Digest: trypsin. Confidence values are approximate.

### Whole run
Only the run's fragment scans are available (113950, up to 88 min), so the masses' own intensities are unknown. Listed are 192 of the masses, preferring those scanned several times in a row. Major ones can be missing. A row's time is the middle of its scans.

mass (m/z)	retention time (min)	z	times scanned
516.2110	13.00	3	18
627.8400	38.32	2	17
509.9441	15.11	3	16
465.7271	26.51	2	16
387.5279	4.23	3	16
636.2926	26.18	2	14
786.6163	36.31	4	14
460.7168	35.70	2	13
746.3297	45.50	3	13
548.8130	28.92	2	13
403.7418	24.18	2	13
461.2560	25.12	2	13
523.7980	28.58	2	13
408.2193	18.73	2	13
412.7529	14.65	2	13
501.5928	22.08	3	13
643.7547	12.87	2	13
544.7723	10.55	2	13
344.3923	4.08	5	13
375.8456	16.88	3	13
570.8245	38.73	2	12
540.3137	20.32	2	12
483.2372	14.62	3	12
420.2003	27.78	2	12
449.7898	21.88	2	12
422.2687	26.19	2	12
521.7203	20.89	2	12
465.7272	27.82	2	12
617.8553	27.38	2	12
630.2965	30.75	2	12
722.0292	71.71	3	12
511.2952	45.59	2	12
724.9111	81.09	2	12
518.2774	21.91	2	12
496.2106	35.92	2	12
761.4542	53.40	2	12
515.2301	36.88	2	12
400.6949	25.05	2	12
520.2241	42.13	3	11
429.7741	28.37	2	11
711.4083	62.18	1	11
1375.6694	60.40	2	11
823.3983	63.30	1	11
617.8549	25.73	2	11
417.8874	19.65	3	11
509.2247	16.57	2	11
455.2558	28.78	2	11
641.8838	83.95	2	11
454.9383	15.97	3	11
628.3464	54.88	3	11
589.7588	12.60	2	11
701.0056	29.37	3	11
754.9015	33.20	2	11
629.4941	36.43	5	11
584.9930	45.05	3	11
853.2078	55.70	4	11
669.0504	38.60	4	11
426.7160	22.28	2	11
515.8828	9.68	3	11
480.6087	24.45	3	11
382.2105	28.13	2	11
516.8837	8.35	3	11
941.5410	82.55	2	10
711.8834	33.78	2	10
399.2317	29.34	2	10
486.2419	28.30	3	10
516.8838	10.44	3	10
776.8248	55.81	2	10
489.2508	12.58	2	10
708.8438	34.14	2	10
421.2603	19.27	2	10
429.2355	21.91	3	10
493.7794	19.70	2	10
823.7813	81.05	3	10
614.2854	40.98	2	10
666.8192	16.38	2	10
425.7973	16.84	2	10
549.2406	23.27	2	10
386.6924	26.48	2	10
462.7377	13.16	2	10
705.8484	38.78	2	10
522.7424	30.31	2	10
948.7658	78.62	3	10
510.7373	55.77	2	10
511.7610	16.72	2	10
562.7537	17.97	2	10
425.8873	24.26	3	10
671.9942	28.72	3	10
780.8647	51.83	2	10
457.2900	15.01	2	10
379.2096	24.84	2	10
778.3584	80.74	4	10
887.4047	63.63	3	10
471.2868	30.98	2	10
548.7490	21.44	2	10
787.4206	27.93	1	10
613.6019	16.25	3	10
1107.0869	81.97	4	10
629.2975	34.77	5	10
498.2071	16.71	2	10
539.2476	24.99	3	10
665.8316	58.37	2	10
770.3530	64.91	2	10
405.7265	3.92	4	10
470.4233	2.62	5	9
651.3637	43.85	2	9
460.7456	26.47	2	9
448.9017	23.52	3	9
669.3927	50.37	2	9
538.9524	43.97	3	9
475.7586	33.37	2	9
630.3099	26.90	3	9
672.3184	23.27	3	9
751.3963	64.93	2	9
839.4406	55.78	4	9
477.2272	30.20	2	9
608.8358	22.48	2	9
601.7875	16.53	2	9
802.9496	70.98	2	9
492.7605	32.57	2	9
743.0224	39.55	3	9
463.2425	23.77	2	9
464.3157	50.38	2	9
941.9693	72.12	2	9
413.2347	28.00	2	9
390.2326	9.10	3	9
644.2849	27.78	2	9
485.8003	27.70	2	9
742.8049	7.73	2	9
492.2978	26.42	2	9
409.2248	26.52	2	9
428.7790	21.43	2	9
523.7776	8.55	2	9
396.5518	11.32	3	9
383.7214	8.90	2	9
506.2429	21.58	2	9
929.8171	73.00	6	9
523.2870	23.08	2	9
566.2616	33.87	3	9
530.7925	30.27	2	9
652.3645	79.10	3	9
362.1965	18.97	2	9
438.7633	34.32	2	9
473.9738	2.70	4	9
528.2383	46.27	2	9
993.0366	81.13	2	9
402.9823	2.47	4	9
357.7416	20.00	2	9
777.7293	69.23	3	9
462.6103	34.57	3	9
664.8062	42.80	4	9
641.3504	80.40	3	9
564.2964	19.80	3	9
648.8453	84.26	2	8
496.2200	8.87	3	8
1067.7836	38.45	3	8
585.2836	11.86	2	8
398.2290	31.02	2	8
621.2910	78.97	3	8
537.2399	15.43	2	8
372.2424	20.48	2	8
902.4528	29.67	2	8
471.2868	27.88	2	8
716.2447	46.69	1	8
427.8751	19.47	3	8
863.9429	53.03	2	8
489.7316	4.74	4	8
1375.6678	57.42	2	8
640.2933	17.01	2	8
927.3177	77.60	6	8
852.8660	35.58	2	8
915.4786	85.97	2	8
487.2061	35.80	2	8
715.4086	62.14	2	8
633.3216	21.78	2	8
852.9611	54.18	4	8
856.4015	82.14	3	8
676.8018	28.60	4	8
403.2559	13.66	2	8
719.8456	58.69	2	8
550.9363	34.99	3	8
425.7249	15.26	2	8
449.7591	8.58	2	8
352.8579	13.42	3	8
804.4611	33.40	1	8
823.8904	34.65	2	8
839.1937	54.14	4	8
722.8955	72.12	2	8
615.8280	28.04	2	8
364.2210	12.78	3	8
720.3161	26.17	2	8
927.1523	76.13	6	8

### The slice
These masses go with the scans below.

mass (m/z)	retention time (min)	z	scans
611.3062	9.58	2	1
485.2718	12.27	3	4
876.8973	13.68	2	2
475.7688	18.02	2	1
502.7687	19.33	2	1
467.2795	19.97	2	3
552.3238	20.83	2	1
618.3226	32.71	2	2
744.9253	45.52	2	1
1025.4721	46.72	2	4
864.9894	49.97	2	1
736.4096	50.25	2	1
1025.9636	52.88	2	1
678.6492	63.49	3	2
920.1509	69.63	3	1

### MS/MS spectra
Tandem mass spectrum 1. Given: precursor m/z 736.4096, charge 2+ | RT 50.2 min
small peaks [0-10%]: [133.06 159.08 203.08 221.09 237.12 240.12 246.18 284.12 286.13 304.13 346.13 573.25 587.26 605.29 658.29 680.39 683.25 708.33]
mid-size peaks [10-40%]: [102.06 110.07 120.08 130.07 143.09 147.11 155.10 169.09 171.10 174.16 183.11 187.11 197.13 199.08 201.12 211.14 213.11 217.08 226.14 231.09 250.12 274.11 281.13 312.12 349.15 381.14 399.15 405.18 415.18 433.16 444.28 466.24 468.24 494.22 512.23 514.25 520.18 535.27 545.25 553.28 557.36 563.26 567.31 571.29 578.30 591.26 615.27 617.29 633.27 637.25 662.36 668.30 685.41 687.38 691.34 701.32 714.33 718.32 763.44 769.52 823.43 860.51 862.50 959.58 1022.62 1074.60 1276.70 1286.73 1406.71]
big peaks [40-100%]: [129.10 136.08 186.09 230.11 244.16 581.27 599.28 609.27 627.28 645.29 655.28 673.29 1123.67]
Leading candidate: ANYTN(-nh3)GVLVLTVPK 35%
Fragment matches: 129.10 [y1-H2O] | 136.08 [immonium Y] | 186.09 [b2] | 349.15 [b3] | 433.16 [b4-NH3] | 444.28 [y4] | 557.36 [y5] | 769.52 [y7] | 1022.62 [y10] | 1123.67 [y11] | 1286.73 [y12]

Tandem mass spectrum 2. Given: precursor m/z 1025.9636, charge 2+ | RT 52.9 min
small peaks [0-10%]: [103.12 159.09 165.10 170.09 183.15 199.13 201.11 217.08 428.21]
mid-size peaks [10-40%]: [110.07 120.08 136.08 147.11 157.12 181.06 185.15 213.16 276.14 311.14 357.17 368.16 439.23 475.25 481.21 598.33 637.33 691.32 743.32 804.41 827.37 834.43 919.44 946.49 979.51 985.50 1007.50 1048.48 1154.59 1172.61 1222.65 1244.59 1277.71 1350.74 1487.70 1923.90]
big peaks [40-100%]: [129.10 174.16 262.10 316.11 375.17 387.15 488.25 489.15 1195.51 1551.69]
Leading candidate: N(deam)EAAINEIM(ox)EDLDTNVDK 98%
Fragment matches: 129.10 [y1-H2O] | 147.11 [y1] | 217.08 [a2] | 316.11 [b3] | 387.15 [b4] | 428.21 [internal AINE] | 475.25 [y4] | 691.32 [y6] | 743.32 [b7] | 804.41 [y7] | 919.44 [y8] | 1048.48 [y9] | 1195.51 [y10] | 1487.70 [y13-CH4SO] | 1551.69 [y13]

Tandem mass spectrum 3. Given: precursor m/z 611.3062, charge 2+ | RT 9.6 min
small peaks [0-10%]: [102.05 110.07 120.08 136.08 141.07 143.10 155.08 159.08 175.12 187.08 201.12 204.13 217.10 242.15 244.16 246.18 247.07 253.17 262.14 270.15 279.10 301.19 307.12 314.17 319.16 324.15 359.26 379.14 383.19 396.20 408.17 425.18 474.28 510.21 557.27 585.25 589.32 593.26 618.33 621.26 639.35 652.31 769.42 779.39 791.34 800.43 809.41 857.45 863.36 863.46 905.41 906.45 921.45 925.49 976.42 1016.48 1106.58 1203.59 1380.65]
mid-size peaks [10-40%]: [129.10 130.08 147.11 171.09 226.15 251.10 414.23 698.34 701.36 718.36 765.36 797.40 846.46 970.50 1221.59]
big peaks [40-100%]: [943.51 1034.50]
Leading candidate: DYPKEDDLVK 99%
Fragment matches: 102.05 [immonium E] | 129.10 [y1-H2O] | 136.08 [immonium Y] | 147.11 [y1] | 246.18 [y2] | 251.10 [a2] | 279.10 [b2] | 359.26 [y3] | 585.25 [internal PKEDD] | 589.32 [y5] | 698.34 [internal PKEDDL] | 718.36 [y6] | 846.46 [y7] | 863.36 [b7] | 925.49 [y8-H2O] | 943.51 [y8] | 976.42 [b8] | 1106.58 [y9] | 1221.59 [p]

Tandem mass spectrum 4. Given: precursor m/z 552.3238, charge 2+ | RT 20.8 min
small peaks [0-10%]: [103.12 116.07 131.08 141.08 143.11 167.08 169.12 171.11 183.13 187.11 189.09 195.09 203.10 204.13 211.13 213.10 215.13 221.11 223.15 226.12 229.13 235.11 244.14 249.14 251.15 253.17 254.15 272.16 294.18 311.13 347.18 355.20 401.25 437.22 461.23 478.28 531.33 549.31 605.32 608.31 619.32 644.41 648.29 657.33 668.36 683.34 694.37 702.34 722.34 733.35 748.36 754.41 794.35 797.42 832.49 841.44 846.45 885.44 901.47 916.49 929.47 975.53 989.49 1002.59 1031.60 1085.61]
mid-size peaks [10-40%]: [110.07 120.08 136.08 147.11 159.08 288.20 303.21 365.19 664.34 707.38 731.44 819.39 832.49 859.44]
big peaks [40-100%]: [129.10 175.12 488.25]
Leading candidate: TGLTSLIDKR 99%
Fragment matches: 131.08 [a2] | 175.12 [y1] | 254.15 [b3-H2O] | 272.16 [b3] | 303.21 [y2] | 355.20 [b4-H2O] | 531.33 [y4] | 644.41 [y5] | 731.44 [y6] | 832.49 [y7] | 1002.59 [y9]

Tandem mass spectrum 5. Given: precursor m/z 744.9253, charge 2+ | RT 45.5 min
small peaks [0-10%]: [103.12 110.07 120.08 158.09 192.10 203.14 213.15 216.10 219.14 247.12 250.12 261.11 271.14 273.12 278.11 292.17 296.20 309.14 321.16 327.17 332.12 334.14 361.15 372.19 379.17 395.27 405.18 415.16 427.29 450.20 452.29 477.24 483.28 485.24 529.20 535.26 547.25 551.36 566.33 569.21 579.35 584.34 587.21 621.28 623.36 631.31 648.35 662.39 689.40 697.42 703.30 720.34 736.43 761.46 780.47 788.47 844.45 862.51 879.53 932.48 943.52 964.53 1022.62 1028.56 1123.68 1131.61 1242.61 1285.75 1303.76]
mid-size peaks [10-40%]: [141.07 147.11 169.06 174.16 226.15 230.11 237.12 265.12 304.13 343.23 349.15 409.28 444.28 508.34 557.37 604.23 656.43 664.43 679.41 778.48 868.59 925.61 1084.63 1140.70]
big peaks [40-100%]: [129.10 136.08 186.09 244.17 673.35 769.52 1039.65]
Leading candidate: ANYTNGVLVLTVPK 99%
Fragment matches: 129.10 [y1-H2O] | 136.08 [immonium Y] | 147.11 [y1] | 158.09 [a2] | 186.09 [b2] | 216.10 [internal TN] | 237.12 [internal YT-CO] | 244.17 [y2] | 250.12 [internal NY-CO] | 265.12 [internal YT] | 271.14 [internal NGV] | 273.12 [internal TNG] | 278.11 [internal NY] | 321.16 [a3] | 332.12 [b3-NH3] | 343.23 [y3] | 349.15 [b3] | 372.19 [internal TNGV] | 427.29 [internal LVLT] | 444.28 [y4] | 450.20 [b4] | 557.37 [y5] | 604.23 [b6-NH3] | 656.43 [y6] | 703.30 [b7-NH3] | 720.34 [b7] | 769.52 [y7] | 868.59 [y8] | 925.61 [y9] | 932.48 [b9] | 1022.62 [y10-NH3] | 1039.65 [y10] | 1123.68 [y11-NH3] | 1140.70 [y11] | 1285.75 [y12-H2O] | 1303.76 [y12]

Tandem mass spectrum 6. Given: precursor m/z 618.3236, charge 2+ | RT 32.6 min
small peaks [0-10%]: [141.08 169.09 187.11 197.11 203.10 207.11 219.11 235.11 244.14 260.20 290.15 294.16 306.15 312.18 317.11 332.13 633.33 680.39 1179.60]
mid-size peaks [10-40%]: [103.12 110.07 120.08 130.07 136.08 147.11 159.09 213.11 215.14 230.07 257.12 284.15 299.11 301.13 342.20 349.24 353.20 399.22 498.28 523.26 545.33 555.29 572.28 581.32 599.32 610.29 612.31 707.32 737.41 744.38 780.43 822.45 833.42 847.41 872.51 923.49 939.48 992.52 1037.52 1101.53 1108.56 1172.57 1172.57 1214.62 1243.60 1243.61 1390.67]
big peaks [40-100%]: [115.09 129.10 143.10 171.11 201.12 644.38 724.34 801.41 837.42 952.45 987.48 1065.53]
Leading candidate: AVLDINSSNFR 99%
Fragment matches: 120.08 [immonium F] | 342.20 [internal LDI] | 523.26 [y4] | 610.29 [y5] | 724.34 [y6] | 837.42 [y7] | 952.45 [y8] | 1065.53 [y9]

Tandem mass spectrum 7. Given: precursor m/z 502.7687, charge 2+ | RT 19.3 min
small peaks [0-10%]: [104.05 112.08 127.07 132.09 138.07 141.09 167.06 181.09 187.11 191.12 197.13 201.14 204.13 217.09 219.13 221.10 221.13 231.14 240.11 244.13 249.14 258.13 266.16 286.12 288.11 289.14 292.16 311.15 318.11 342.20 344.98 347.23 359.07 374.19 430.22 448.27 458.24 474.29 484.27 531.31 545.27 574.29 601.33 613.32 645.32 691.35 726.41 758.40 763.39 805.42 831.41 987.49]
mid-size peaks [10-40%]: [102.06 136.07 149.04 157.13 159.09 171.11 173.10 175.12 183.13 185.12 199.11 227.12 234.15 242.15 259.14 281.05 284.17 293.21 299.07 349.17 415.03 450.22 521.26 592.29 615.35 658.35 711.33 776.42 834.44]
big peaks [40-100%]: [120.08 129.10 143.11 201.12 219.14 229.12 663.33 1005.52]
Leading candidate: DLIAAATDSK 99%
Fragment matches: 201.12 [a2] | 229.12 [b2] | 234.15 [y2] | 244.13 [internal AAT] | 342.20 [b3] | 349.17 [y3] | 450.22 [y4] | 521.26 [y5] | 574.29 [y6-H2O] | 592.29 [y6] | 645.32 [y7-H2O] | 663.33 [y7] | 758.40 [y8-H2O] | 776.42 [y8]

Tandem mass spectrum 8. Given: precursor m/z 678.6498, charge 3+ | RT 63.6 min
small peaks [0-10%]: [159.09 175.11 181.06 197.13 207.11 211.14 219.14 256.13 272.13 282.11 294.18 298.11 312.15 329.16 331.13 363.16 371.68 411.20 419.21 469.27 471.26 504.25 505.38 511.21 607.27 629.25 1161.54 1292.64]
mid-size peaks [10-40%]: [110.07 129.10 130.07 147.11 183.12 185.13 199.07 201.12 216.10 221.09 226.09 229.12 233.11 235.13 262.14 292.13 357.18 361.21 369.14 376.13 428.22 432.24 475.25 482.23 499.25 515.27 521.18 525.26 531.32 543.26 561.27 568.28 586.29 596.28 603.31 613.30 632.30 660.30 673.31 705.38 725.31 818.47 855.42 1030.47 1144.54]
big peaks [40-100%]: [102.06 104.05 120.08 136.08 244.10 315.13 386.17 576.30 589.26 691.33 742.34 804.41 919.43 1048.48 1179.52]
Compared with scan 2, the neutral mass is about 16.99 Da lighter. The peaks in common include scan 2's y1, y4, y6, y7, y8 and y9.
Leading candidate: NEAAINEIMEDLDTNVDK 99%
Fragment matches: 102.06 [immonium E] | 104.05 [immonium M] | 129.10 [y1-H2O] | 147.11 [y1] | 185.13 [internal AI] | 216.10 [a2] | 229.12 [internal DL] | 244.10 [b2] | 262.14 [y2] | 272.13 [internal EAA] | 298.11 [b3-NH3] | 315.13 [b3] | 331.13 [internal DTN] | 357.18 [internal INE] | 361.21 [y3] | 369.14 [b4-NH3] | 386.17 [b4] | 428.22 [internal AINE] | 475.25 [y4] | 482.23 [b5-NH3] | 499.25 [b5] | 576.30 [y5] | 596.28 [b6-NH3] | 613.30 [b6] | 673.31 [y6-H2O] | 691.33 [y6] | 725.31 [b7-NH3] | 742.34 [b7] | 804.41 [y7] | 855.42 [b8] | 919.43 [y8] | 1030.47 [y9-H2O] | 1048.48 [y9] | 1179.52 [y10]

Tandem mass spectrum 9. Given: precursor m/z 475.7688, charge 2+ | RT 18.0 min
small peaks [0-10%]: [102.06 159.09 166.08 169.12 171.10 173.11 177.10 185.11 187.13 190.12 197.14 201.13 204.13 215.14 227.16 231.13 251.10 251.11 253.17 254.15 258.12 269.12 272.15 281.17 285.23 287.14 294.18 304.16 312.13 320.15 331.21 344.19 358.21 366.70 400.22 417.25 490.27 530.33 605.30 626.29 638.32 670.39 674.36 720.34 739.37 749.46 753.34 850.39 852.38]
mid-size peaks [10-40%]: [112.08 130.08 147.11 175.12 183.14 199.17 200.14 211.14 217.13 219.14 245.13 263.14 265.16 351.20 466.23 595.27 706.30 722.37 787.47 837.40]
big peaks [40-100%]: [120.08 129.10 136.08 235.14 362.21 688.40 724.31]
Leading candidate: YVGTILER 99%
Fragment matches: 102.06 [immonium E] | 136.08 [immonium Y] | 175.12 [y1] | 235.14 [a2] | 245.13 [b2-H2O] | 263.14 [b2] | 304.16 [y2] | 400.22 [y3-NH3] | 417.25 [y3] | 530.33 [y4] | 670.39 [y6-H2O] | 688.40 [y6] | 787.47 [y7]

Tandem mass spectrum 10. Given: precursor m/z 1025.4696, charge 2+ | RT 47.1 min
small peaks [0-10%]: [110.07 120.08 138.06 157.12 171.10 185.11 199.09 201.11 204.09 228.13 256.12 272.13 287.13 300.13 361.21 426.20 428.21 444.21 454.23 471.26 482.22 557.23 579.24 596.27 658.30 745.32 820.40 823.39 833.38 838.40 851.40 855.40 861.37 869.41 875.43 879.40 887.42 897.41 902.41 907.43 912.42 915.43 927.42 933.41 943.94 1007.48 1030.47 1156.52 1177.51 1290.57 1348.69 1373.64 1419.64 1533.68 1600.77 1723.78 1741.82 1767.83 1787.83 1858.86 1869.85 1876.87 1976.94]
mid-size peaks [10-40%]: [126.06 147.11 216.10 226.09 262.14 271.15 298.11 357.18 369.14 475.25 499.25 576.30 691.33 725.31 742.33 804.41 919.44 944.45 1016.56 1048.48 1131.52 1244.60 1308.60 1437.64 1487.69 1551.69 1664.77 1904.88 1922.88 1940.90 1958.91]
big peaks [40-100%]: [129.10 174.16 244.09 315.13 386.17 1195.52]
Against scan 2, the neutral mass is about 0.99 Da lighter. Recurring here: that scan's y4, y6, y7, y8, y9, y10 and y13. Moved by the same mass: scan 2's b3 to 315.13, b4 to 386.17, b7 to 742.33.
Leading candidate: NEAAINEIM(ox)EDLDTNVDK 99%
Fragment matches: 129.10 [y1-H2O] | 216.10 [a2] | 228.13 [internal IN] | 244.09 [b2] | 262.14 [y2] | 272.13 [internal EAA] | 287.13 [a3] | 315.13 [b3] | 357.18 [internal INE] | 361.21 [y3] | 369.14 [b4-NH3] | 386.17 [b4] | 428.21 [internal AINE] | 444.21 [internal LDTN] | 475.25 [y4] | 499.25 [b5] | 576.30 [y5] | 596.27 [b6-NH3] | 691.33 [y6] | 725.31 [b7-NH3] | 742.33 [b7] | 804.41 [y7] | 902.41 [y8-NH3] | 919.44 [y8] | 1030.47 [y9-H2O] | 1048.48 [y9] | 1131.52 [y10-CH4SO] | 1177.51 [y10-H2O] | 1195.52 [y10] | 1244.60 [y11-CH4SO] | 1308.60 [y11] | 1373.64 [y12-CH4SO] | 1419.64 [y12-H2O] | 1437.64 [y12] | 1487.69 [y13-CH4SO] | 1533.68 [y13-H2O] | 1551.69 [y13] | 1600.77 [y14-CH4SO] | 1664.77 [y14]

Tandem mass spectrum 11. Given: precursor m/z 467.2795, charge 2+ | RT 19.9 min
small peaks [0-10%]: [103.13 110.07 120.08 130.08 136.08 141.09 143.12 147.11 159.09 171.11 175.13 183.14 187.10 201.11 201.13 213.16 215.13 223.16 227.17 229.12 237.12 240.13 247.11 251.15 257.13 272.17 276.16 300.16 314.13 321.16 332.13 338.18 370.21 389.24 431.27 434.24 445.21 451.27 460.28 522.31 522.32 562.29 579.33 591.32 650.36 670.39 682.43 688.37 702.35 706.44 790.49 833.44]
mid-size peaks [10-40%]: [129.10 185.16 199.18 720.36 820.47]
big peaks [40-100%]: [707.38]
Leading candidate: IIGAQLYR 99%
Fragment matches: 136.08 [immonium Y] | 199.18 [a2] | 257.13 [internal GAQ] | 321.16 [y2-NH3] | 338.18 [y2] | 370.21 [internal IGAQ] | 434.24 [y3-NH3] | 451.27 [y3] | 579.33 [y4] | 650.36 [y5] | 707.38 [y6] | 820.47 [y7]

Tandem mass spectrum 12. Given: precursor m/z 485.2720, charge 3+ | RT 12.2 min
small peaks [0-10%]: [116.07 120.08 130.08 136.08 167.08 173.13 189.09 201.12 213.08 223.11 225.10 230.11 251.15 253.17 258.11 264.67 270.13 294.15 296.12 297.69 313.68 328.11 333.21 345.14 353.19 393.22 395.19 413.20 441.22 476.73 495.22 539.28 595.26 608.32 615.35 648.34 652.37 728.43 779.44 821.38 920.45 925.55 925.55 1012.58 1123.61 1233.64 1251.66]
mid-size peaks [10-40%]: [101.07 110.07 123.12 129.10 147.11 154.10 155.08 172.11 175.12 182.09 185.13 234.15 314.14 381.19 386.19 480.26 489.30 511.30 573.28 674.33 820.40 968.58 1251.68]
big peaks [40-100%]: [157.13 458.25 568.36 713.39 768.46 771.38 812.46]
Leading candidate: AIQESLVSHGVVSK 99%
Fragment matches: 101.07 [immonium Q] | 110.07 [immonium H] | 147.11 [y1] | 157.13 [a2] | 234.15 [y2] | 294.15 [internal HGV] | 313.68 [y6 2+] | 333.21 [y3] | 345.14 [internal QES] | 381.19 [internal VSHG] | 393.22 [internal HGVV] | 489.30 [y5] | 713.39 [y7] | 812.46 [y8] | 925.55 [y9] | 1012.58 [y10] | 1123.61 [y11-H2O] | 1251.66 [y12-H2O]

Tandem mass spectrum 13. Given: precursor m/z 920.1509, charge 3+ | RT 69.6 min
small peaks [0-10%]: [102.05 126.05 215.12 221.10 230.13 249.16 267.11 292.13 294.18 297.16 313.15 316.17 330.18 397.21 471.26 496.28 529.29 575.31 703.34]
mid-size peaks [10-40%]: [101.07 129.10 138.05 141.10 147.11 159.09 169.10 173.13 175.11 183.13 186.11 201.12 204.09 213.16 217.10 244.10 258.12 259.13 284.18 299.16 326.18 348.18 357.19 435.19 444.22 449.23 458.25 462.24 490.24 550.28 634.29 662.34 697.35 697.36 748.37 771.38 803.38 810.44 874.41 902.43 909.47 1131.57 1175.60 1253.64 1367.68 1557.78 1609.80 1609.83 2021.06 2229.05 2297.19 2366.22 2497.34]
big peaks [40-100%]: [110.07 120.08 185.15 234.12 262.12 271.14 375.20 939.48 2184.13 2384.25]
Leading candidate: NFLSLYGQLLNKNSNIELFTTNSK 99%
Fragment matches: 101.07 [immonium Q] | 120.08 [immonium F] | 147.11 [y1] | 234.12 [a2] | 244.10 [b2-H2O] | 262.12 [b2] | 330.18 [y3-H2O] | 348.18 [y3] | 357.19 [b3-H2O] | 375.20 [b3] | 397.21 [y7-NH3 2+] | 444.22 [b4-H2O] | 449.23 [y4] | 462.24 [b4] | 550.28 [y5] | 575.31 [b5] | 697.35 [y6] | 810.44 [y7] | 939.48 [y8] | 1253.64 [y11] | 1367.68 [y12] | 1609.83 [y14] | 2021.06 [y18] | 2184.13 [y19] | 2297.19 [y20] | 2366.22 [y21-H2O] | 2384.25 [y21] | 2497.34 [y22]

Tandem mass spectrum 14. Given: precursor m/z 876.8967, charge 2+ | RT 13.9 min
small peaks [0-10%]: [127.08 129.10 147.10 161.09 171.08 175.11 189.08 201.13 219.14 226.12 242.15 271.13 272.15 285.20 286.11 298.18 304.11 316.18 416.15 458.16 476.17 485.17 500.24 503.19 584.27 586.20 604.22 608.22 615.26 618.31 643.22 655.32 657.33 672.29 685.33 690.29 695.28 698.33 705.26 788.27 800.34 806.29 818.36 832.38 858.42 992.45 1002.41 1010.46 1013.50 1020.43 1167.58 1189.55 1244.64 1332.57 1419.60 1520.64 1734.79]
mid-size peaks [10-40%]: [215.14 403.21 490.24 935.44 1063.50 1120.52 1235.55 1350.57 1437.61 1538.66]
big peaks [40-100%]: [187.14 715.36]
Leading candidate: TITSDNGQGYPESPMR 90%
Fragment matches: 187.14 [a2] | 215.14 [b2] | 298.18 [b3-H2O] | 304.11 [internal TSD] | 316.18 [b3] | 403.21 [b4] | 490.24 [y4] | 500.24 [b5-H2O] | 615.26 [b6-NH3] | 672.29 [b7-NH3] | 698.33 [y6-H2O] | 800.34 [b8-NH3] | 1020.43 [b10-NH3] | 1235.55 [y11] | 1332.57 [b13-H2O] | 1350.57 [b13] | 1419.60 [y13-H2O] | 1437.61 [y13] | 1520.64 [y14-H2O] | 1538.66 [y14]

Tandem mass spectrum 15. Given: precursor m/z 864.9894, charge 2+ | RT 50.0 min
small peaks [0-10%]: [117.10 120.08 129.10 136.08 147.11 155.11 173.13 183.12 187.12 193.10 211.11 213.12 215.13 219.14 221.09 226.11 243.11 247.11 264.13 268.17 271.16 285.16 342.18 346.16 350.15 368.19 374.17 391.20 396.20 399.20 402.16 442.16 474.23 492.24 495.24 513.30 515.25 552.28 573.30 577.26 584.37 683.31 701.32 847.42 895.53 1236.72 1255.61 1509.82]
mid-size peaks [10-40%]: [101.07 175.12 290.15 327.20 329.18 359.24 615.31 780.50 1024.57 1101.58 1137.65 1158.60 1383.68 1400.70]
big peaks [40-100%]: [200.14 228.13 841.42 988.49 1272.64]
Leading candidate: TVQYVLEDPVAGPLVK at M+1 90%
Fragment matches: 101.07 [immonium Q] | 136.08 [immonium Y] | 173.13 [a2] | 228.13 [internal VAG] | 268.17 [internal PVA] | 329.18 [b3] | 391.20 [internal VQY] | 474.23 [b4-H2O] | 492.24 [b4] | 573.30 [b5-H2O] | 584.37 [y6] | 780.50 [y8] | 895.53 [y9] | 1024.57 [y10] | 1137.65 [y11] | 1236.72 [y12] | 1255.61 [b12-NH3] | 1272.64 [b12] | 1509.82 [y14-H2O]

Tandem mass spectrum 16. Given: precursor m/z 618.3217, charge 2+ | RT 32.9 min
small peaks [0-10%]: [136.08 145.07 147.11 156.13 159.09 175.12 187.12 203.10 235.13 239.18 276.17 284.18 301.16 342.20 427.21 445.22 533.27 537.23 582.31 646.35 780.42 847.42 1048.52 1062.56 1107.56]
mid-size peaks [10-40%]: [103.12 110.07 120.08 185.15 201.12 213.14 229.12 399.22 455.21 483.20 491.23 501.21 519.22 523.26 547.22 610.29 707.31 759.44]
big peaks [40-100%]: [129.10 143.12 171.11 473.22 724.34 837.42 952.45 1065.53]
Same precursor as scan 6 and at about the same time. Shared peaks include scan 6's y4, y5, y6, y7, y8 and y9.
Leading candidate: AVLDINSSNFR 99%
Fragment matches: 120.08 [immonium F] | 143.12 [a2] | 171.11 [b2] | 201.12 [internal LD-CO] | 229.12 [internal LD] | 342.20 [internal LDI] | 399.22 [b4] | 523.26 [y4] | 533.27 [y9 2+] | 610.29 [y5] | 707.31 [y6-NH3] | 724.34 [y6] | 837.42 [y7] | 952.45 [y8] | 1065.53 [y9]

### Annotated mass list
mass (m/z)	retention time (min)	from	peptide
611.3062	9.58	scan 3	DYPKEDDLVK
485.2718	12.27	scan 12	AIQESLVSHGVVSK
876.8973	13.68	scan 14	TITSDNGQGYPESPMR
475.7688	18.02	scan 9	YVGTILER
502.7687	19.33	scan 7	DLIAAATDSK
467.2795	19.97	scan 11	IIGAQLYR
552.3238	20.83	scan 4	TGLTSLIDKR
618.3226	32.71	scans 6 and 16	AVLDINSSNFR
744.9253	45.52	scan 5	ANYTNGVLVLTVPK
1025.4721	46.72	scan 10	NEAAINEIM(ox)EDLDTNVDK
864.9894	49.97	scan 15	TVQYVLEDPVAGPLVK at M+1
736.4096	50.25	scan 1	ANYTN(-nh3)GVLVLTVPK (only a guess)
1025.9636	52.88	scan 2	N(deam)EAAINEIM(ox)EDLDTNVDK
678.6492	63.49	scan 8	NEAAINEIMEDLDTNVDK
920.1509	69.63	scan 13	NFLSLYGQLLNKNSNIELFTTNSK